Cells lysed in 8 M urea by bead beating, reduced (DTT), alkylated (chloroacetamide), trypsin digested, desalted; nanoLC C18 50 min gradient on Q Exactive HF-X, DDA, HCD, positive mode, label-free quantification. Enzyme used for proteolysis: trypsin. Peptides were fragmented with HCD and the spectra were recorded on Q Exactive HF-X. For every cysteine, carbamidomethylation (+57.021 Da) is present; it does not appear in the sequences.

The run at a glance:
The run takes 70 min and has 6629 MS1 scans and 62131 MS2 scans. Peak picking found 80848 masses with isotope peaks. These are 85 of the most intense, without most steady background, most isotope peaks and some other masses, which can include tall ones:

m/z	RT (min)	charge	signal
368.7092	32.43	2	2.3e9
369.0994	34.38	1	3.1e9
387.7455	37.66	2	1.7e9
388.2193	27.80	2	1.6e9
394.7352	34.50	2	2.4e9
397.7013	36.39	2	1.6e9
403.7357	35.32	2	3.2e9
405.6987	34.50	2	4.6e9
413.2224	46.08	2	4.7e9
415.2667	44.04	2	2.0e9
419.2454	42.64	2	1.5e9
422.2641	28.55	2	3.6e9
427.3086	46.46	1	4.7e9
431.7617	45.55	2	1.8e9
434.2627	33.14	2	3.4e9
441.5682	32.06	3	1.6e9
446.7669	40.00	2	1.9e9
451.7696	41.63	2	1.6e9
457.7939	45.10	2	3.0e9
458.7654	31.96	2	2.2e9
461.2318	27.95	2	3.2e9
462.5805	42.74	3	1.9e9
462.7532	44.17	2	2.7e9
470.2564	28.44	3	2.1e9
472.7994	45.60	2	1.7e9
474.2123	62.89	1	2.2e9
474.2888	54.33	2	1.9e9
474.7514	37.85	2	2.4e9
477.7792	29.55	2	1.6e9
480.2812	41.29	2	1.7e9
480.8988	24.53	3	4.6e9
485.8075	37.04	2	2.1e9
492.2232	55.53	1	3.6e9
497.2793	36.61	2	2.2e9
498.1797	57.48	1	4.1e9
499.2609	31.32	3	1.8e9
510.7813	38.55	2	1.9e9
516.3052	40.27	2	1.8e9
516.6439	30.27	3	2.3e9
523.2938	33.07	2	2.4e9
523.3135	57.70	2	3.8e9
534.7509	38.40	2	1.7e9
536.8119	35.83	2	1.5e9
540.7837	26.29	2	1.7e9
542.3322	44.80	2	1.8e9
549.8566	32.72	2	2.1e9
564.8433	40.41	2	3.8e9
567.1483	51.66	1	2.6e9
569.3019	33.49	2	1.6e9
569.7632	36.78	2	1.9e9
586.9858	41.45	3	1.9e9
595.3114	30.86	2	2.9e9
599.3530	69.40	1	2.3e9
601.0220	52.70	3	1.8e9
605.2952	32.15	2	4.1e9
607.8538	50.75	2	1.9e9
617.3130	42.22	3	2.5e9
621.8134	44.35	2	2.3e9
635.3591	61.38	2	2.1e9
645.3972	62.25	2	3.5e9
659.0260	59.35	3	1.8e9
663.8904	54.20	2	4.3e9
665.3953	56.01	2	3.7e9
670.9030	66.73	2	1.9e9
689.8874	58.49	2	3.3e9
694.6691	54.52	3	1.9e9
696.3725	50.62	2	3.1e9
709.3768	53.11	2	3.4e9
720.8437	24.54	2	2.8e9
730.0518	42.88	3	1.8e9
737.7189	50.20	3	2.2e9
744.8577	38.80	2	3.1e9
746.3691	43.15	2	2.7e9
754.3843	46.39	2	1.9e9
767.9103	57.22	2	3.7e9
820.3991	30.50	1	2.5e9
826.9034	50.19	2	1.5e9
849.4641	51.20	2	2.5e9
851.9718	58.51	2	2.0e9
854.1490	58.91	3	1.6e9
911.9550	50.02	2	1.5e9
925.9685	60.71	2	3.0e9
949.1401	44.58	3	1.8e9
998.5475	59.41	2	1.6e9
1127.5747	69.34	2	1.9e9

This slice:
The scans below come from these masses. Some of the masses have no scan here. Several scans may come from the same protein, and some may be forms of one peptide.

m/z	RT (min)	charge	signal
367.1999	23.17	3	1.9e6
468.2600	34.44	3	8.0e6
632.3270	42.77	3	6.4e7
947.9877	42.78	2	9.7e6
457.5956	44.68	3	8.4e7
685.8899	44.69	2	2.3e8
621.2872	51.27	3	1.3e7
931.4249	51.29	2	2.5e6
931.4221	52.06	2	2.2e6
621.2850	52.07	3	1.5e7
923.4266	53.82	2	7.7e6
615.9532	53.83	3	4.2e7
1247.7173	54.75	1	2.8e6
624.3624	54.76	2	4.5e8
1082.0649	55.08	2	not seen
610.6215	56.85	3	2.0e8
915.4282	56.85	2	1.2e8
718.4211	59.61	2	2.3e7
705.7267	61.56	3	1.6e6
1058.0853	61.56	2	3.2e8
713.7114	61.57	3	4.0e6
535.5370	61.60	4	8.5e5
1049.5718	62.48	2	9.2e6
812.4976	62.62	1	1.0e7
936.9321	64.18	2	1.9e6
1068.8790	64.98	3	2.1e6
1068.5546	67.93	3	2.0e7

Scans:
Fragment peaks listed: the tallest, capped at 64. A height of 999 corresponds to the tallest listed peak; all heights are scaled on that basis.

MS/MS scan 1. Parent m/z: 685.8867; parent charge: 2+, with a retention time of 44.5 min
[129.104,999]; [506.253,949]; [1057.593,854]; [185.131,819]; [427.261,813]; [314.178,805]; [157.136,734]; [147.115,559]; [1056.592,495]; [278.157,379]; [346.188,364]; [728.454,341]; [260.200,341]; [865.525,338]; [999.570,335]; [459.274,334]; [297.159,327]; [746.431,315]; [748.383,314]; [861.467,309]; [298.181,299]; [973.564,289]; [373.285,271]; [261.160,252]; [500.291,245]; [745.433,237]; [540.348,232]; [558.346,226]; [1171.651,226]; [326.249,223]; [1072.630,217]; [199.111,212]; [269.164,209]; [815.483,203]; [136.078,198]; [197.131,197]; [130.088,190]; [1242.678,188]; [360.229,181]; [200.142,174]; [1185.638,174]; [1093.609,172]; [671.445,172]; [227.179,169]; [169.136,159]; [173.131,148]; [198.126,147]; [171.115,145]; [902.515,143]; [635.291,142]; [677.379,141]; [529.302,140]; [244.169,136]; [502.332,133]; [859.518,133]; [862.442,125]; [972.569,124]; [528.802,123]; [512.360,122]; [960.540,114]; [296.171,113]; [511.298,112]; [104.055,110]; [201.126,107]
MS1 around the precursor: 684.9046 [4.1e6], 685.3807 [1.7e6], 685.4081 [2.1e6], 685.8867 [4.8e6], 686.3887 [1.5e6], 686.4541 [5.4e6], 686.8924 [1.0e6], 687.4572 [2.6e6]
Matched peaks: 147.115 y1 | 278.157 y2 | 506.253 y4 | 635.291 y5 | 748.383 y6 | 861.467 y7 | 960.540 y8 | 1057.593 y9 | 529.302 y9²⁺ | 1242.678 y11 | 200.142 b2 | 865.525 b8 | 129.104 y1-H2O | 130.088 y1-NH3 | 297.159 b3-NH3 | 360.229 b7-NH3²⁺ | 677.379 prec-NH3²⁺ | 326.249 int VIL | 104.055 Imm-M
Proposed sequence: KANPVILEPMMK [probable, 90%]
Source protein: Elongation factor G (fusA, A0AAW9K0S9)

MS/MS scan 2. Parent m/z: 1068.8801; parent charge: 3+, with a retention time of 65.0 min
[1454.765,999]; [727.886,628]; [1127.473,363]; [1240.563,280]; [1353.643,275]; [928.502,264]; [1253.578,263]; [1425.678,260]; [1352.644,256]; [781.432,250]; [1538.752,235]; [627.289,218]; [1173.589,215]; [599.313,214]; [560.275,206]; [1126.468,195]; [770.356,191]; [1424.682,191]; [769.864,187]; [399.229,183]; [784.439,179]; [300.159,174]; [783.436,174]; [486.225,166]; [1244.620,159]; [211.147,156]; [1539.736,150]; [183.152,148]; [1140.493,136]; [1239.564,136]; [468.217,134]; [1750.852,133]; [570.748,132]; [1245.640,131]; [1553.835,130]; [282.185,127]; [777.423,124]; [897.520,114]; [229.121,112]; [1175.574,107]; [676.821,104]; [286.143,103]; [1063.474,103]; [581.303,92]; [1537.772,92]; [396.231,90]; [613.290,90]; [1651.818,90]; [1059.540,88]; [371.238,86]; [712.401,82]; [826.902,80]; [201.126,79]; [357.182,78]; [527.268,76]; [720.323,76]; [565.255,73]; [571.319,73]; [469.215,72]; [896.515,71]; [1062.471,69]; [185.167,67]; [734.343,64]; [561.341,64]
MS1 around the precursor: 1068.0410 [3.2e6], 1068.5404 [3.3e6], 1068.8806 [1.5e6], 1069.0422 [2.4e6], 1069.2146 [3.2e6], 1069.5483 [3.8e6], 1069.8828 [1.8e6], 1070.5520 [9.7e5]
Matched peaks: 561.341 y5 | 781.432 y7 | 928.502 y8 | 1059.540 y9 | 1173.589 y10 | 1244.620 y11 | 1454.765 y13 | 727.886 y13²⁺ | 1553.835 y14 | 777.423 y14²⁺ | 229.121 b2 | 286.143 b3 | 1140.493 b11 | 570.748 b11²⁺ | 1253.578 b12 | 627.289 b12²⁺ | 1352.644 b13 | 676.821 b13²⁺ | 734.343 b14²⁺ | 769.864 b15²⁺ | 1651.818 b16 | 1750.852 b17 | 371.238 y3-H2O | 201.126 a2 | 183.152 int PL-CO | 211.147 int PL | 282.185 int PLA | 300.159 int N(+0.98)AI | 396.231 int PLAN | 399.229 int IVN(+0.98)A | 527.268 int PLANM | 1353.643 b13 isotope
Proposed sequence: VEGMEAHGNSQIVN(+0.98)AIVPLANMFGYATTLR [secure, 98%]
Source protein: Elongation factor G (fusA, A0AAW9K0S9)

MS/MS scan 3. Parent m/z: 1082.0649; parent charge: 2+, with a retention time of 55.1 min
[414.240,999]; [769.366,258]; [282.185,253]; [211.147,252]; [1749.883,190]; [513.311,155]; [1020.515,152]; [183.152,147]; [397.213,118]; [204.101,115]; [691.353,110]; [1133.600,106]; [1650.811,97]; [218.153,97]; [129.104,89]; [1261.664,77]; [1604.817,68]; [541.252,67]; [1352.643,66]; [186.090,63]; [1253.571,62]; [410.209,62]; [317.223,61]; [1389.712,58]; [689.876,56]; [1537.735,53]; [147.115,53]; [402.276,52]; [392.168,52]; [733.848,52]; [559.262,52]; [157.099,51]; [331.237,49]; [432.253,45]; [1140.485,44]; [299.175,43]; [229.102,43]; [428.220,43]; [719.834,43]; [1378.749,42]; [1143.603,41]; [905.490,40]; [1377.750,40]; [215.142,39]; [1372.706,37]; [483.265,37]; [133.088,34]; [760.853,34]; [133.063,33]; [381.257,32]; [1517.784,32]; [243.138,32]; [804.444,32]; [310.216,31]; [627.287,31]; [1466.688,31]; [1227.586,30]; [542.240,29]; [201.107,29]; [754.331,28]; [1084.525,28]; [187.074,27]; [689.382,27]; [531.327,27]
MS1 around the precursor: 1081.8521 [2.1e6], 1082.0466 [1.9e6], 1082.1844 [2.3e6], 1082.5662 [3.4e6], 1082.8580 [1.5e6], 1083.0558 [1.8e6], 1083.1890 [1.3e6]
Against scan 2, this peptide measures about 1041.50 Da lighter. The peaks in common include scan 2's b11, b12, b12²⁺ and b13.
Matched peaks: 133.063 y1 | 204.101 y2 | 414.240 y4 | 513.311 y5 | 754.331 b7 | 1140.485 b11 | 1253.571 b12 | 627.287 b12²⁺ | 1352.643 b13 | 1466.688 b14 | 733.848 b14²⁺ | 1537.735 b15 | 769.366 b15²⁺ | 1650.811 b16 | 1749.883 b17 | 186.090 y2-H2O | 187.074 y2-NH3 | 299.175 y3-H2O | 397.213 y4-NH3 | 760.853 b15-NH3²⁺ | 183.152 int PL-CO | 211.147 int PL | 282.185 int PLA | 310.216 int IVP | 381.257 int AIVP
Proposed sequence: VEGMEAHGNSQIVNAIVPLAN [secure, 99%]
Source protein: Elongation factor G (fusA, A0AAW9K0S9)

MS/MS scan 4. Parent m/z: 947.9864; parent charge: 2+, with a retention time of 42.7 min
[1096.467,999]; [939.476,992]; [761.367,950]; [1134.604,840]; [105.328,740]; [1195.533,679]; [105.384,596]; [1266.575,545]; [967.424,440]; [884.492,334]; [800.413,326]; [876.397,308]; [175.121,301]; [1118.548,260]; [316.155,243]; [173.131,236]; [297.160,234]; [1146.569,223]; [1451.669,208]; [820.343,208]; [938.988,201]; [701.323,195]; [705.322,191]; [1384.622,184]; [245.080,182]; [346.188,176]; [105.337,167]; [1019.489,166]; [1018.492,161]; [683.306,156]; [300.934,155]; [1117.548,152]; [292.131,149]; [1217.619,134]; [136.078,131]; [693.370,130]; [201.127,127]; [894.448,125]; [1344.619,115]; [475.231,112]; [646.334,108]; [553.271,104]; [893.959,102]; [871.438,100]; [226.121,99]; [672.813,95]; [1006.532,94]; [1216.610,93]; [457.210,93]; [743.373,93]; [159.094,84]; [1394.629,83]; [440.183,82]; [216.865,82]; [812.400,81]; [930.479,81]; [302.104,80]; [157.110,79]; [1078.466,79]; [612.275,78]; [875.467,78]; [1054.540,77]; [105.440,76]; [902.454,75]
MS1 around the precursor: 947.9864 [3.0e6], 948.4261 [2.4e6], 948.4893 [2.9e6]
Matched peaks: 175.121 y1 | 1134.604 y11 | 646.334 b5 | 761.367 b6 | 1146.569 b11 | 157.110 y1-H2O | 938.988 prec-H2O²⁺ | 939.476 prec-NH3²⁺ | 226.121 int GAP | 297.160 int APQ | 136.078 Imm-Y
Proposed sequence: REFNVDASVGAPQVSYR [probable, 90%]
Source protein: Elongation factor G (fusA, A0AAW9K0S9)
Further peaks fit a co-eluting peptide: SLDEGQAVEFDTEEGNR, charge 2, m/z 948.43; its peaks: 201.127 b2 | 316.155 b3 | 346.188 y3 | 475.231 y4 | 701.323 b7 | 705.322 y6 | 967.424 y8 | 1096.467 y9 | 1195.533 y10 | 1266.575 y11 | 1394.629 y12

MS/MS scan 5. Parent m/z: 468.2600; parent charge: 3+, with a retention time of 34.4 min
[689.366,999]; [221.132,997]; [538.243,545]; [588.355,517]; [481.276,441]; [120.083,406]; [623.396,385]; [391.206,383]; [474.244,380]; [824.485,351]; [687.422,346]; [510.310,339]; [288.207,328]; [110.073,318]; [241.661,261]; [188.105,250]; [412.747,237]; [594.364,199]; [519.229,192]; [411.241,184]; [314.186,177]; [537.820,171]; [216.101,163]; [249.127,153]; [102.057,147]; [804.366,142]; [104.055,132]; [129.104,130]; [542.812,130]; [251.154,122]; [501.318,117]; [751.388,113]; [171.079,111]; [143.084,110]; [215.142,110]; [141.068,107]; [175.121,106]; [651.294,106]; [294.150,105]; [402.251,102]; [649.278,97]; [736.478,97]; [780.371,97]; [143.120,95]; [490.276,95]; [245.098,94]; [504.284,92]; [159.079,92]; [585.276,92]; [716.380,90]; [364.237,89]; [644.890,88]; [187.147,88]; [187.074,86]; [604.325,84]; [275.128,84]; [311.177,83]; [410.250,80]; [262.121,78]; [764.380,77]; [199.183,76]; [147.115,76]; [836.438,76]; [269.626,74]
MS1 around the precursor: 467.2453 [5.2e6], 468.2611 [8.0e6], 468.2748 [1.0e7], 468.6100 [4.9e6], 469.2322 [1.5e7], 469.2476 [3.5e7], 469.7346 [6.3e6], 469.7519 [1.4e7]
Relative to scan 1, this peptide measures about 32.00 Da heavier. The peaks in common include scan 1's y1. Shifted by that mass: scan 1's y4 to 538.243, y6 to 780.371.
Matched peaks: 147.115 y1 | 294.150 y2 | 538.243 y4 | 269.626 y4²⁺ | 780.371 y6 | 314.186 b3 | 411.241 b4 | 510.310 b5 | 623.396 b6 | 736.478 b7 | 129.104 y1-H2O | 474.244 y4-CH4SO | 649.278 y5-H2O | 102.057 Imm-E | 104.055 Imm-M
Proposed sequence: KANPVILEPM(+15.99)M(+15.99)K [secure, 99%]
Source protein: Elongation factor G (fusA, A0AAW9K0S9)
Further peaks fit a co-eluting peptide: NTLIHHVSVINR, charge 3, m/z 468.28; its peaks: 175.121 y1 | 216.101 b2 | 402.251 y3 | 501.318 y4 | 588.355 y5 | 687.422 y6 | 824.485 y7

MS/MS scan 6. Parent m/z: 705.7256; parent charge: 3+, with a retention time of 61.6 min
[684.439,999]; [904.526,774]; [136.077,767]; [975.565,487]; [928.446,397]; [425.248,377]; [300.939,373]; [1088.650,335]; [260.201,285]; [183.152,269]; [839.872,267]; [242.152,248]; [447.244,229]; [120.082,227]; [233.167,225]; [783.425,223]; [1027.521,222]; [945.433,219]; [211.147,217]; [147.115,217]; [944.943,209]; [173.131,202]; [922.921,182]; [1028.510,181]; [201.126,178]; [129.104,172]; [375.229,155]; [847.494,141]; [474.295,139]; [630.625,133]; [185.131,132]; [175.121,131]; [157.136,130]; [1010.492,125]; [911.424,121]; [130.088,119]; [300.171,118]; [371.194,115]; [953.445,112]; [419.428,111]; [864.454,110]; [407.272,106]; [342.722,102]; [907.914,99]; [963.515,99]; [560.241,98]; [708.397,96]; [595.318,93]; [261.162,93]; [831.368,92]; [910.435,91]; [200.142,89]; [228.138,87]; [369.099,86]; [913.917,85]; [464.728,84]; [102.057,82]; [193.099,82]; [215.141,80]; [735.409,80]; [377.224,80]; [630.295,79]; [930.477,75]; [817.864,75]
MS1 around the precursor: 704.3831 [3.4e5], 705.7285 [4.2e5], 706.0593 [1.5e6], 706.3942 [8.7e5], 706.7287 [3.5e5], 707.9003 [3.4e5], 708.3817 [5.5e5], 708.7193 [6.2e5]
Matched peaks: 147.115 y1 | 260.201 y2 | 375.229 y3 | 474.295 y4 | 684.439 y6 | 342.722 y6²⁺ | 847.494 y7 | 904.526 y8 | 975.565 y9 | 1088.650 y10 | 242.152 b3 | 371.194 b4 | 928.446 b10 | 1027.521 b11 | 129.104 y1-H2O | 130.088 y1-NH3 | 910.435 b10-H2O | 911.424 b10-NH3 | 1010.492 b11-NH3 | 157.136 int LA-CO | 173.131 int SL-CO | 183.152 int PL-CO | 185.131 int LA | 201.126 int SL | 211.147 int PL | 425.248 int PLVD | 102.057 Imm-E | 136.077 Imm-Y
Proposed sequence: AGLEASLDNGVLAGYPLVDIK [secure, 99%]
Source protein: Elongation factor G (fusA, A0AAW9K0S9)

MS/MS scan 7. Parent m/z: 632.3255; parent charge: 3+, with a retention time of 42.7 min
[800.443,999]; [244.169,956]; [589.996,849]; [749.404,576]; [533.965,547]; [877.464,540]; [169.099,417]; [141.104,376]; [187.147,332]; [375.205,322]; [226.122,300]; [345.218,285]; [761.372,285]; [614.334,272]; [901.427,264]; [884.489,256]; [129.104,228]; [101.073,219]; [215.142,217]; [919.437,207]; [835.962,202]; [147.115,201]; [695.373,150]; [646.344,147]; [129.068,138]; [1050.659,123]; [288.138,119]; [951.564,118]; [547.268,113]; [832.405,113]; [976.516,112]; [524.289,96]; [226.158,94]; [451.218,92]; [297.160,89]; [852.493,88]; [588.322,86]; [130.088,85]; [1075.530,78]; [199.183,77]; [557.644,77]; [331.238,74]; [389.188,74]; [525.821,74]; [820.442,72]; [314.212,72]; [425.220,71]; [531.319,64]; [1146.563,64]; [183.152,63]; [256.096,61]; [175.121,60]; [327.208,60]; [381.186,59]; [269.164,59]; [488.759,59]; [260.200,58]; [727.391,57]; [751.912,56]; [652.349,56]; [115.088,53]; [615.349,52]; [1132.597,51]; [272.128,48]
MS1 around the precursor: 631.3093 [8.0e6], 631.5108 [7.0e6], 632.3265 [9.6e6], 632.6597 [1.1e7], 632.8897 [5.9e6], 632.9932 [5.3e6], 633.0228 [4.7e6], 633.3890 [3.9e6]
The same neutral mass as scan 4, at another charge and at about the same time. Recurring here: that scan's b5, b6, b11 and y1.
Matched peaks: 175.121 y1 | 425.220 y3 | 524.289 y4 | 652.349 y5 | 749.404 y6 | 375.205 y6²⁺ | 820.442 y7 | 877.464 y8 | 547.268 b4 | 646.344 b5 | 761.372 b6 | 381.186 b6²⁺ | 832.405 b7 | 919.437 b8 | 1075.530 b10 | 1146.563 b11 | 901.427 b8-H2O | 451.218 b8-H2O²⁺ | 226.122 int GAP | 297.160 int APQ | 101.073 Imm-Q
Proposed sequence: REFNVDASVGAPQVSYR [secure, 99%]
Source protein: Elongation factor G (fusA, A0AAW9K0S9)

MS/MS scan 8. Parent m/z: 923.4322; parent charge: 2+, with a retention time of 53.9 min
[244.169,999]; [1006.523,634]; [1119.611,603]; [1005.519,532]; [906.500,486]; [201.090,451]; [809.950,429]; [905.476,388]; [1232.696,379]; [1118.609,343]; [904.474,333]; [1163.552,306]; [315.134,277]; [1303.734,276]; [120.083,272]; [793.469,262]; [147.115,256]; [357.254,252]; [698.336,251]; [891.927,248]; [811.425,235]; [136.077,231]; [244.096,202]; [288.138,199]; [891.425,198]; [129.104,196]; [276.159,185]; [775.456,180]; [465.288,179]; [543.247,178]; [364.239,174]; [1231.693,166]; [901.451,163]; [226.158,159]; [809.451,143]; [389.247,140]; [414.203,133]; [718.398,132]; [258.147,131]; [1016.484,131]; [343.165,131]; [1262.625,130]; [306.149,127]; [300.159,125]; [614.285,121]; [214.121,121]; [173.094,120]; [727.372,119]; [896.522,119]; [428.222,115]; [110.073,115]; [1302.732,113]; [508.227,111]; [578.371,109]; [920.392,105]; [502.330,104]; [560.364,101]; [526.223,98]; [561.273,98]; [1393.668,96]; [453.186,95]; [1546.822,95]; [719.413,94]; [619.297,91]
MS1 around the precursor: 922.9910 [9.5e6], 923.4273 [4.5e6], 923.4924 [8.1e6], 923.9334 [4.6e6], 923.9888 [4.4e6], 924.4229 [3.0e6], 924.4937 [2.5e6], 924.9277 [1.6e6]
Matched peaks: 147.115 y1 | 244.169 y2 | 357.254 y3 | 901.451 y7 | 1016.484 y8 | 1163.552 y9 | 1262.625 y10 | 1393.668 y11 | 306.149 b3 | 453.186 b4 | 129.104 y1-H2O | 226.158 y2-H2O | 288.138 b3-H2O | 619.297 b6-CH4SO | 891.425 prec-CH4SO²⁺ | 110.073 Imm-H | 120.083 Imm-F | 136.077 Imm-Y | 891.927 prec-CH4SO²⁺ isotope
Proposed sequence: GTFM(+15.99)MVFDHYEDLPK [probable, 90%]
Source protein: Elongation factor G (fusA, A0AAW9K0S9)

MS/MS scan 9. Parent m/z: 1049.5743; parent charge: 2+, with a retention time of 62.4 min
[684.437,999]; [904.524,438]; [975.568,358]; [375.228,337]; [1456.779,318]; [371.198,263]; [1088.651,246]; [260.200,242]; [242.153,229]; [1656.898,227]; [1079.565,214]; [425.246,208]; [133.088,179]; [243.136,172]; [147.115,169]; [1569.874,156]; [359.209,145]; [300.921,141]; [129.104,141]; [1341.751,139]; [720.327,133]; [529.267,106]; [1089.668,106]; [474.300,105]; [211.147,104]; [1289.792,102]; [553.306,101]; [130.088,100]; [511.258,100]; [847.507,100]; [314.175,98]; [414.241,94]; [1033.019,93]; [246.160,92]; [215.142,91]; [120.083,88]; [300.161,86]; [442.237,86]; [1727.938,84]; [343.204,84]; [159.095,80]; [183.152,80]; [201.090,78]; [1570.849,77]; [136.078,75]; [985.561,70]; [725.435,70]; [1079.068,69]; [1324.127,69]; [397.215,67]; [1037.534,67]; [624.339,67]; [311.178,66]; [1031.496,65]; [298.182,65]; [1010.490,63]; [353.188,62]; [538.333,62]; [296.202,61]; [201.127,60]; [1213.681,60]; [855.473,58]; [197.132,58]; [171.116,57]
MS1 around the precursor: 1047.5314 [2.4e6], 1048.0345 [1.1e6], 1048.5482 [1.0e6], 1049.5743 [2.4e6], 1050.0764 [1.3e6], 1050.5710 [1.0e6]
Against scan 6, this peptide measures about 17.02 Da lighter. Shared peaks include scan 6's y2, y3, y4, y6, y7, y8, y9 and y10. Shifted by that mass: scan 6's b11 to 1010.490.
Matched peaks: 147.115 y1 | 260.200 y2 | 375.228 y3 | 474.300 y4 | 684.437 y6 | 847.507 y7 | 904.524 y8 | 975.568 y9 | 1088.651 y10 | 1341.751 y13 | 1456.779 y14 | 1569.874 y15 | 1656.898 y16 | 1727.938 y17 | 242.153 b3 | 371.198 b4 | 442.237 b5 | 529.267 b6 | 1010.490 b11 | 129.104 y1-H2O | 130.088 y1-NH3 | 855.473 y17-H2O²⁺ | 353.188 b4-H2O | 511.258 b6-H2O | 624.339 b7-H2O | 343.204 a4 | 414.241 a5 | 171.116 int GL | 183.152 int PL-CO | 201.090 int EA | 201.127 int SL | 211.147 int PL | 215.142 int LE-CO | 243.136 int LE | 300.161 int GLE | 314.175 int LEA | 425.246 int PLVD | 538.333 int PLVDI | 136.078 Imm-Y
Proposed sequence: AGLEASLDN(-17.03)GVLAGYPLVDIK [favoured, 70%]; alternatively something else [outside chance, 30%]
Source protein: Elongation factor G (fusA, A0AAW9K0S9), if the peptide is right

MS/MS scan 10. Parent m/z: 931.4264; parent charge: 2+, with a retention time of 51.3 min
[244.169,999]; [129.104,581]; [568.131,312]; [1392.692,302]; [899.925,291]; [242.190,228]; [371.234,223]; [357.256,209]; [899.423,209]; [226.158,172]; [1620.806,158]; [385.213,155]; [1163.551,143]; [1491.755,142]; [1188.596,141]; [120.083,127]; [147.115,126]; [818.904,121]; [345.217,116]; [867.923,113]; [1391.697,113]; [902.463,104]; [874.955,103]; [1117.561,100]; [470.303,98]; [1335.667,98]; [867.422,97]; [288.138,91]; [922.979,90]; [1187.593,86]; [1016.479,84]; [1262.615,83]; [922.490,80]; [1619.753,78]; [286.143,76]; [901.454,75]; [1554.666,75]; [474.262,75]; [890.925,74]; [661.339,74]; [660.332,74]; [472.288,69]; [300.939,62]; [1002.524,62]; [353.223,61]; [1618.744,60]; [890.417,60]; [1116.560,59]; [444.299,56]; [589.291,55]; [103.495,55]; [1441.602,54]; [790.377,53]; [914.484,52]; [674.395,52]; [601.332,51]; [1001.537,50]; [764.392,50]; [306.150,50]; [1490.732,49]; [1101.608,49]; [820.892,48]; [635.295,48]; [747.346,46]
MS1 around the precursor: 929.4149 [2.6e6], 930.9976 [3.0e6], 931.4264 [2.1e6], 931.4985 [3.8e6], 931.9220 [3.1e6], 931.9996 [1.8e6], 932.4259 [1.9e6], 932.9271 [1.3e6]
Against scan 8, this peptide measures about 15.99 Da heavier. The peaks in common include scan 8's b3, y1, y2, y3, y7, y8, y9 and y10.
Matched peaks: 147.115 y1 | 244.169 y2 | 357.256 y3 | 472.288 y4 | 601.332 y5 | 764.392 y6 | 901.454 y7 | 1016.479 y8 | 1163.551 y9 | 1262.615 y10 | 306.150 b3 | 129.104 y1-H2O | 226.158 y2-H2O | 288.138 b3-H2O | 635.295 b6-CH4SO | 1441.602 b12-CH4SO | 899.423 prec-CH4SO²⁺ | 120.083 Imm-F | 899.925 prec-CH4SO²⁺ isotope
Proposed sequence: GTFM(+15.99)M(+15.99)VFDHYEDLPK [secure, 99%]
Source protein: Elongation factor G (fusA, A0AAW9K0S9)
Further peaks fit a co-eluting peptide: LKEVGFADVLEADETPK, charge 2, m/z 931.00; its peaks: 242.190 b2 | 345.217 y3 | 371.234 b3 | 470.303 b4 | 474.262 y4 | 589.291 y5 | 660.332 y6 | 674.395 b6 | 902.463 y8 | 1116.560 y10 | 1187.593 y11 | 1391.697 y13

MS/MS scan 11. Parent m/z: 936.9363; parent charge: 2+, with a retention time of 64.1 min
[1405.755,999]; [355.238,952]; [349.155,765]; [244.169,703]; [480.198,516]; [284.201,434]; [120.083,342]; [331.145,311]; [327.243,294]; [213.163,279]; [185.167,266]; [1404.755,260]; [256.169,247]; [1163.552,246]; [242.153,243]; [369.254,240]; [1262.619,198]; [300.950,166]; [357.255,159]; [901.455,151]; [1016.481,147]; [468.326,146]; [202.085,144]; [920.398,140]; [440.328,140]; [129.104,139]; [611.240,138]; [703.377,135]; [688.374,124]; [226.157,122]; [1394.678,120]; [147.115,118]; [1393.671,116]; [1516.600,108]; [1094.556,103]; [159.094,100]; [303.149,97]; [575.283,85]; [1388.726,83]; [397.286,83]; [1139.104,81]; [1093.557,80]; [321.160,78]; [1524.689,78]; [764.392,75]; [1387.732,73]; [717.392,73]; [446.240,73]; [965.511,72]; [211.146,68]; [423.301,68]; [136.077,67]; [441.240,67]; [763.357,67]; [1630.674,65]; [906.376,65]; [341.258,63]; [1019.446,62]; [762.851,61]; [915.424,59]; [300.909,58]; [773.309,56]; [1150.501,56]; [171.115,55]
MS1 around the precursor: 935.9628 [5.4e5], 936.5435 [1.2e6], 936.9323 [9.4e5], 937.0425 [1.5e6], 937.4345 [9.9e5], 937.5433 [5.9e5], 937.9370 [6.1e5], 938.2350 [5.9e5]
Relative to scan 10, the neutral mass is about 11.02 Da heavier. Recurring here: that scan's y1, y2, y3, y6, y7, y8, y9 and y10.
Matched peaks: 147.115 y1 | 244.169 y2 | 357.255 y3 | 764.392 y6 | 901.455 y7 | 1016.481 y8 | 1163.552 y9 | 1262.619 y10 | 1393.671 y11 | 762.851 y12²⁺ | 202.085 b2 | 349.155 b3 | 480.198 b4 | 611.240 b5 | 1516.600 b12 | 129.104 y1-H2O | 226.157 y2-H2O | 331.145 b3-H2O | 321.160 a3 | 120.083 Imm-F | 136.077 Imm-Y | 763.357 y12²⁺ isotope | 1394.678 y11 isotope
Proposed sequence: (+43.01)-GTFMMVFDHYEDLPK [probable, 90%]
Source protein: Elongation factor G (fusA, A0AAW9K0S9)

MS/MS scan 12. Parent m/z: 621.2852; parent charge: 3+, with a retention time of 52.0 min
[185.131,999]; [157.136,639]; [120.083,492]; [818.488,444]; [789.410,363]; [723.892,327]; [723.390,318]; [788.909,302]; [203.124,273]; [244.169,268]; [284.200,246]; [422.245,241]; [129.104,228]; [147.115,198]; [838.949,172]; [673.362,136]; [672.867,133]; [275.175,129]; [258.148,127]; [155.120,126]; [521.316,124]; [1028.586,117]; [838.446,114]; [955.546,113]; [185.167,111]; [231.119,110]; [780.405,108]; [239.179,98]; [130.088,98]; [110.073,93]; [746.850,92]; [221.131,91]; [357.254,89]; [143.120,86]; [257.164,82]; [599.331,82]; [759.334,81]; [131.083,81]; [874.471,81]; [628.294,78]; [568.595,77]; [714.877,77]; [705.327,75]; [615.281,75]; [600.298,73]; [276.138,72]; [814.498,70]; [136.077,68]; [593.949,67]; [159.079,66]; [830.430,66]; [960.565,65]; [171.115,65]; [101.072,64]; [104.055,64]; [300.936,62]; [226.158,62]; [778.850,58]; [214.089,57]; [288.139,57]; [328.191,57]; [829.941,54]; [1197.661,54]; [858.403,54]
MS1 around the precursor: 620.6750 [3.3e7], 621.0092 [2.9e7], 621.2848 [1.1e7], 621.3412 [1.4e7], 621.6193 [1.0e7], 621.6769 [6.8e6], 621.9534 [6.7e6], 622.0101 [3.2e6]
Same neutral mass as scan 10, at another charge. Recurring here: scan 10's y1, y2 and y3.
Matched peaks: 147.115 y1 | 244.169 y2 | 357.254 y3 | 705.327 y11²⁺ | 778.850 y12²⁺ | 568.595 y13³⁺ | 159.079 b2 | 129.104 y1-H2O | 130.088 y1-NH3 | 226.158 y2-H2O | 746.850 y12-CH4SO²⁺ | 288.139 b3-H2O | 131.083 a2 | 615.281 prec-H2O³⁺ | 104.055 Imm-M | 110.073 Imm-H | 120.083 Imm-F | 136.077 Imm-Y
Proposed sequence: GTFM(+15.99)M(+15.99)VFDHYEDLPK [probable, 90%]
Source protein: Elongation factor G (fusA, A0AAW9K0S9)
Further peaks fit a co-eluting peptide: LAVMTFNQHPSIVFQK, charge 3, m/z 620.67; its peaks: 185.131 b2 | 275.175 y2 | 284.200 b3 | 422.245 y3 | 521.316 y4 | 818.488 y7 | 955.546 y8 | 1197.661 y10

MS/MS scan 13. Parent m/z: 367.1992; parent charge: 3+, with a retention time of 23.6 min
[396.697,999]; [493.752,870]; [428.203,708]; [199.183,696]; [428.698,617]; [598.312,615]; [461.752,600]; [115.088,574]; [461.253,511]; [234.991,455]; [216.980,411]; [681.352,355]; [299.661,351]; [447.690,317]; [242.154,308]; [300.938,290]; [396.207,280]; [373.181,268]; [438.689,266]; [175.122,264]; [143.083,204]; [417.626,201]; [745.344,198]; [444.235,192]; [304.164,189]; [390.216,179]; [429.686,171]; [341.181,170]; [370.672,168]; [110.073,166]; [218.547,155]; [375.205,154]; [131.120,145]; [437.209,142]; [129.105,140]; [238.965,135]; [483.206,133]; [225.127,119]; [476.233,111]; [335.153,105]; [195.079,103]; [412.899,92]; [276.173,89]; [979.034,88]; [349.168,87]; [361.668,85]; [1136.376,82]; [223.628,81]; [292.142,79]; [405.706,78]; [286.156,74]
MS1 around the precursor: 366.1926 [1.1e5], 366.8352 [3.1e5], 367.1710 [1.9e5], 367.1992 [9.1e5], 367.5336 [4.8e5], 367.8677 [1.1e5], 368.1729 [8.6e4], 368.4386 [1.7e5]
Matched peaks: 175.122 y1 | 276.173 y2 | 390.216 y3 | 461.253 y4 | 598.312 y5 | 299.661 y5²⁺ | 745.344 y6 | 373.181 y6²⁺ | 437.209 y7²⁺ | 493.752 y8²⁺ | 681.352 y6-CH4SO | 341.181 y6-CH4SO²⁺ | 428.203 y7-H2O²⁺ | 428.698 y7-NH3²⁺ | 461.752 y8-CH4SO²⁺ | 199.183 a2 | 242.154 int LQ | 110.073 Imm-H
Proposed sequence: ILQM(+15.99)HANTR [secure, 99%]
Source protein: Elongation factor G (fusA, A0AAW9K0S9)

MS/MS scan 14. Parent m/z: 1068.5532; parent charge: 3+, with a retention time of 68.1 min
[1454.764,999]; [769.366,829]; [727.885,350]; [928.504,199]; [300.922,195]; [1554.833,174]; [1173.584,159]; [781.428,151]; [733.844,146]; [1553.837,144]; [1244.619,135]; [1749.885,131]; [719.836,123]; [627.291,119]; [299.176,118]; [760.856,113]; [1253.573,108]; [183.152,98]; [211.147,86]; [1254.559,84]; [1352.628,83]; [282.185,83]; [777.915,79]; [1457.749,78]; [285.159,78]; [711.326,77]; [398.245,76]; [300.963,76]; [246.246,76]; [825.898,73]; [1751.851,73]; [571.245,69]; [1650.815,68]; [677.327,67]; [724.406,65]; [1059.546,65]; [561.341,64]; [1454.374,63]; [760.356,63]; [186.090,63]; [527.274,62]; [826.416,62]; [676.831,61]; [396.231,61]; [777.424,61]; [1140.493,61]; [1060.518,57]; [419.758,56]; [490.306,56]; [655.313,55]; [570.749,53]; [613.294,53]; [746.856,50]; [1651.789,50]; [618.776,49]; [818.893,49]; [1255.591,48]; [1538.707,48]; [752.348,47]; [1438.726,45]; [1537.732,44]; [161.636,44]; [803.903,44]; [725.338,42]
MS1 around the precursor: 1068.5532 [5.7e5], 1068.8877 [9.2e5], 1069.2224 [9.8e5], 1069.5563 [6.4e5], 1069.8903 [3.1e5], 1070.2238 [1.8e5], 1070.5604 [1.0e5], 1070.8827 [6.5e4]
Compared with scan 2, the neutral mass is about 0.98 Da lighter. Shared peaks include scan 2's y8, y9, y10, y11, y13, y13²⁺, y14 and y14²⁺. Shifted by that mass, divided by the ion's charge: scan 2's b14²⁺ to 733.844, b15²⁺ to 769.366, b16 to 1650.815, b17 to 1749.885.
Matched peaks: 490.306 y4 | 561.341 y5 | 724.406 y6 | 781.428 y7 | 928.504 y8 | 1059.546 y9 | 1173.584 y10 | 1244.619 y11 | 1454.764 y13 | 727.885 y13²⁺ | 1553.837 y14 | 777.424 y14²⁺ | 1140.493 b11 | 570.749 b11²⁺ | 1253.573 b12 | 627.291 b12²⁺ | 1352.628 b13 | 676.831 b13²⁺ | 733.844 b14²⁺ | 1537.732 b15 | 769.366 b15²⁺ | 1650.815 b16 | 825.898 b16²⁺ | 1749.885 b17 | 618.776 b12-NH3²⁺ | 725.338 b14-NH3²⁺ | 760.356 b15-H2O²⁺ | 760.856 b15-NH3²⁺ | 183.152 int PL-CO | 186.090 int NA | 211.147 int PL | 282.185 int PLA | 285.159 int VNA | 299.176 int NAI | 396.231 int PLAN | 398.245 int IVNA | 527.274 int PLANM | 571.245 b11²⁺ isotope | 677.327 b13²⁺ isotope | 1554.833 y14 isotope
Proposed sequence: VEGMEAHGNSQIVNAIVPLANMFGYATTLR [secure, 99%]
Source protein: Elongation factor G (fusA, A0AAW9K0S9)

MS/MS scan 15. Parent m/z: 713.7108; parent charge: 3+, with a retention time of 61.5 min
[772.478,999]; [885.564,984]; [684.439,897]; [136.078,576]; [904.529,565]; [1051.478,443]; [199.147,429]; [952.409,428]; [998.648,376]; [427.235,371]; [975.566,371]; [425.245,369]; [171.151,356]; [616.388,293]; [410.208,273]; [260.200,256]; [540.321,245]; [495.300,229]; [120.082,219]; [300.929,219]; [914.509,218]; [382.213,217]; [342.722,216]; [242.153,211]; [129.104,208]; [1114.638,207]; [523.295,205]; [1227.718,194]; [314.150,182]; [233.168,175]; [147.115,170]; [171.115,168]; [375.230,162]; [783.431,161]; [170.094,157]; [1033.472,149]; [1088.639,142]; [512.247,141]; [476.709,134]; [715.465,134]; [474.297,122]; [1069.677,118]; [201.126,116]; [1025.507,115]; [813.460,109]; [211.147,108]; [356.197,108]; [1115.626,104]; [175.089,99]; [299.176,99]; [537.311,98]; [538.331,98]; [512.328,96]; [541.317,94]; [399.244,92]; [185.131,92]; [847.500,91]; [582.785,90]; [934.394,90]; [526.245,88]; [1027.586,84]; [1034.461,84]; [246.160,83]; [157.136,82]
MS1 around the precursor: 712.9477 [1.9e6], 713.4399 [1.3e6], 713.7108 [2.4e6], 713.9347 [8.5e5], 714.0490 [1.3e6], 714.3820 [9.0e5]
Compared with scan 6, the neutral mass is about 23.96 Da heavier. Shared peaks include scan 6's y3, y4, y6, y6²⁺, y7, y8, y9 and y10. Moved by the same mass: that scan's b10 to 952.409, b11 to 1051.478.
Matched peaks: 147.115 y1 | 260.200 y2 | 375.230 y3 | 474.297 y4 | 684.439 y6 | 342.722 y6²⁺ | 847.500 y7 | 904.529 y8 | 975.566 y9 | 1088.639 y10 | 242.153 b3 | 952.409 b10 | 1051.478 b11 | 129.104 y1-H2O | 1227.718 y12-NH3 | 934.394 b10-H2O | 1033.472 b11-H2O | 1034.461 b11-NH3 | 425.245 int PLVD | 538.331 int PLVDI | 136.078 Imm-Y
Proposed sequence: AGLEASLDNGVLAGYPLVDIK with an aluminium ion in place of three protons (+23.958 Da) (unlocalised) [probable, 90%]
Source protein: Elongation factor G (fusA, A0AAW9K0S9)

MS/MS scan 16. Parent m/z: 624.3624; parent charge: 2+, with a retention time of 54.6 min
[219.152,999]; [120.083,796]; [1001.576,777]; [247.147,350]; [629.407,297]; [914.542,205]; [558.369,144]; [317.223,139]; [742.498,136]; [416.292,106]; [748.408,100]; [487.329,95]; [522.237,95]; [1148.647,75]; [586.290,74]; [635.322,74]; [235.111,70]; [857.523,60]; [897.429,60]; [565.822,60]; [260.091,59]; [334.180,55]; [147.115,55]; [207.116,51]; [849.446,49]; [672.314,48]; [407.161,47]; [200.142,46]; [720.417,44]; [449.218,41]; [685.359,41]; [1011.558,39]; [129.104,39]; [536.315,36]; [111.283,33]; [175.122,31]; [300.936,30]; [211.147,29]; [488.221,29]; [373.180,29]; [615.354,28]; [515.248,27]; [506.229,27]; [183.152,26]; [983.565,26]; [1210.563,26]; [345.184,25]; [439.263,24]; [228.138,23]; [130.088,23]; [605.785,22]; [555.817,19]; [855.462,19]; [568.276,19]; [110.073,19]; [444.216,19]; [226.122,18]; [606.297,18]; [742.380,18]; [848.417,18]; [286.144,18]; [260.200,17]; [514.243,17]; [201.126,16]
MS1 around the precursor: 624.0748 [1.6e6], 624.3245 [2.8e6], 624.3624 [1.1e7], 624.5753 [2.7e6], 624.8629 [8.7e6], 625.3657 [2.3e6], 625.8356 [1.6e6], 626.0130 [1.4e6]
Matched peaks: 147.115 y1 | 260.200 y2 | 317.223 y3 | 416.292 y4 | 487.329 y5 | 558.369 y6 | 629.407 y7 | 742.498 y8 | 857.523 y9 | 914.542 y10 | 1001.576 y11 | 1148.647 y12 | 247.147 b2 | 334.180 b3 | 506.229 b5 | 129.104 y1-H2O | 130.088 y1-NH3 | 983.565 y11-H2O | 565.822 y12-H2O²⁺ | 488.221 b5-H2O | 219.152 a2 | 615.354 prec-H2O²⁺ | 207.116 int FS-CO | 228.138 int AVG | 235.111 int FS | 260.091 int SGD | 286.144 int GDI | 407.161 int FSGD | 120.083 Imm-F
Proposed sequence: VFSGDIAAAVGLK [secure, 99%]
Source protein: Elongation factor G (fusA, A0AAW9K0S9)

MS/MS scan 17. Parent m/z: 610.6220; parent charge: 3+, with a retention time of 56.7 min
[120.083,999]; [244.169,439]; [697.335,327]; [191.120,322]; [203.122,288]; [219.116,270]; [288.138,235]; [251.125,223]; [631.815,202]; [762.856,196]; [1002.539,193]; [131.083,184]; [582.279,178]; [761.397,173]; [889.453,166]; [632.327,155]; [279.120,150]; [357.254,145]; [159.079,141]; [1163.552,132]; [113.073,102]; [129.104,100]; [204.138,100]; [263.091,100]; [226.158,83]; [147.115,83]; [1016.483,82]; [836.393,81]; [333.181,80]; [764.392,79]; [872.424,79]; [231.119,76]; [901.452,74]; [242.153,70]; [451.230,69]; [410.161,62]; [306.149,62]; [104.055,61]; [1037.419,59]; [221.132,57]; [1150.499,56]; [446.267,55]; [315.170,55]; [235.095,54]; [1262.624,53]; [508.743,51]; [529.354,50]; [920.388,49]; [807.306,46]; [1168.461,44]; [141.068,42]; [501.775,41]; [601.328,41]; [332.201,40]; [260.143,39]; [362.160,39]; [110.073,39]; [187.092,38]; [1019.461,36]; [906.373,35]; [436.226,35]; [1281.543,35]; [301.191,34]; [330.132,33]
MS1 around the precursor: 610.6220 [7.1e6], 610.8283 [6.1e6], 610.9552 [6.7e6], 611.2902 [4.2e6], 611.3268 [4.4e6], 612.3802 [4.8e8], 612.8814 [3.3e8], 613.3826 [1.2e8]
Compared with scan 8, the neutral mass is about 16.01 Da lighter. Shared peaks include that scan's b3, y1, y2, y3, y7, y8, y9 and y10.
Matched peaks: 147.115 y1 | 244.169 y2 | 357.254 y3 | 601.328 y5 | 764.392 y6 | 901.452 y7 | 451.230 y7²⁺ | 1016.483 y8 | 508.743 y8²⁺ | 1163.552 y9 | 582.279 y9²⁺ | 1262.624 y10 | 631.815 y10²⁺ | 697.335 y11²⁺ | 762.856 y12²⁺ | 836.393 y13²⁺ | 159.079 b2 | 306.149 b3 | 129.104 y1-H2O | 226.158 y2-H2O | 141.068 b2-H2O | 288.138 b3-H2O | 131.083 a2 | 203.122 int MV-CO | 231.119 int MV | 235.095 int MM-CO | 251.125 int FM-CO | 263.091 int MM | 279.120 int FM | 362.160 int MMV | 410.161 int FMM | 104.055 Imm-M | 110.073 Imm-H | 120.083 Imm-F
Proposed sequence: GTFMMVFDHYEDLPK [secure, 99%]
Source protein: Elongation factor G (fusA, A0AAW9K0S9)
Further peaks fit a co-eluting peptide: AFLQEWIEGK, charge 2, m/z 610.83; its peaks: 204.138 y2 | 219.116 b2 | 332.201 b3 | 333.181 y3 | 446.267 y4 | 761.397 y6 | 889.453 y7 | 1002.539 y8

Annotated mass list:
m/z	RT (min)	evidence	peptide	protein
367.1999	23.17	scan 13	ILQM(+15.99)HANTR	fusA
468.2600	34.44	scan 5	KANPVILEPM(+15.99)M(+15.99)K	fusA
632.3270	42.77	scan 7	REFNVDASVGAPQVSYR	fusA
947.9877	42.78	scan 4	REFNVDASVGAPQVSYR	fusA
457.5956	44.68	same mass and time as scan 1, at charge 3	KANPVILEPMMK	fusA
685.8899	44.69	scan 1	KANPVILEPMMK	fusA
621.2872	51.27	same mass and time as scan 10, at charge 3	GTFM(+15.99)M(+15.99)VFDHYEDLPK	fusA
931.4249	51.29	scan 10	GTFM(+15.99)M(+15.99)VFDHYEDLPK	fusA
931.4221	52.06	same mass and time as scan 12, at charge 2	GTFM(+15.99)M(+15.99)VFDHYEDLPK	fusA
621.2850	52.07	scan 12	GTFM(+15.99)M(+15.99)VFDHYEDLPK	fusA
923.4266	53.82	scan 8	GTFM(+15.99)MVFDHYEDLPK	fusA
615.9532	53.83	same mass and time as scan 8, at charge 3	GTFM(+15.99)MVFDHYEDLPK	fusA
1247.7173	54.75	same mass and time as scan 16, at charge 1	VFSGDIAAAVGLK	fusA
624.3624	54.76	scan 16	VFSGDIAAAVGLK	fusA
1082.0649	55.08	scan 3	VEGMEAHGNSQIVNAIVPLAN	fusA
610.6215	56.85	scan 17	GTFMMVFDHYEDLPK	fusA
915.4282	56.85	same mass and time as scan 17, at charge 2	GTFMMVFDHYEDLPK	fusA
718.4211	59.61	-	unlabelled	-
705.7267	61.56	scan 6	AGLEASLDNGVLAGYPLVDIK	fusA
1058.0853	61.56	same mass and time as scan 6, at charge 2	AGLEASLDNGVLAGYPLVDIK	fusA
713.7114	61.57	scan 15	AGLEASLDNGVLAGYPLVDIK with an aluminium ion in place of three protons (+23.958 Da) (unlocalised)	fusA
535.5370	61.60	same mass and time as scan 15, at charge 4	AGLEASLDNGVLAGYPLVDIK, carrying an aluminium ion in place of three protons (+23.958 Da) at an undetermined site	fusA
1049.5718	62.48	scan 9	AGLEASLDN(-17.03)GVLAGYPLVDIK (uncertain)	fusA, if the peptide is right
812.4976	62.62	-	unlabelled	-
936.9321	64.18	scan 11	(+43.01)-GTFMMVFDHYEDLPK	fusA
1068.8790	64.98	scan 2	VEGMEAHGNSQIVN(+0.98)AIVPLANMFGYATTLR	fusA
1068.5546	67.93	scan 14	VEGMEAHGNSQIVNAIVPLANMFGYATTLR	fusA

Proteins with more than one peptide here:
- Scans 1, 2, 3, 4, 5, 6, 7, 8, 10, 11, 12, 13, 14, 15, 16 and 17: 8 peptides of Elongation factor G (fusA, A0AAW9K0S9). These scans cover residues 355-363, 369-381, 467-483, 543-563, 595-606, 630-659 and 666-680 of its 694 residues. Scan 9 may belong here too.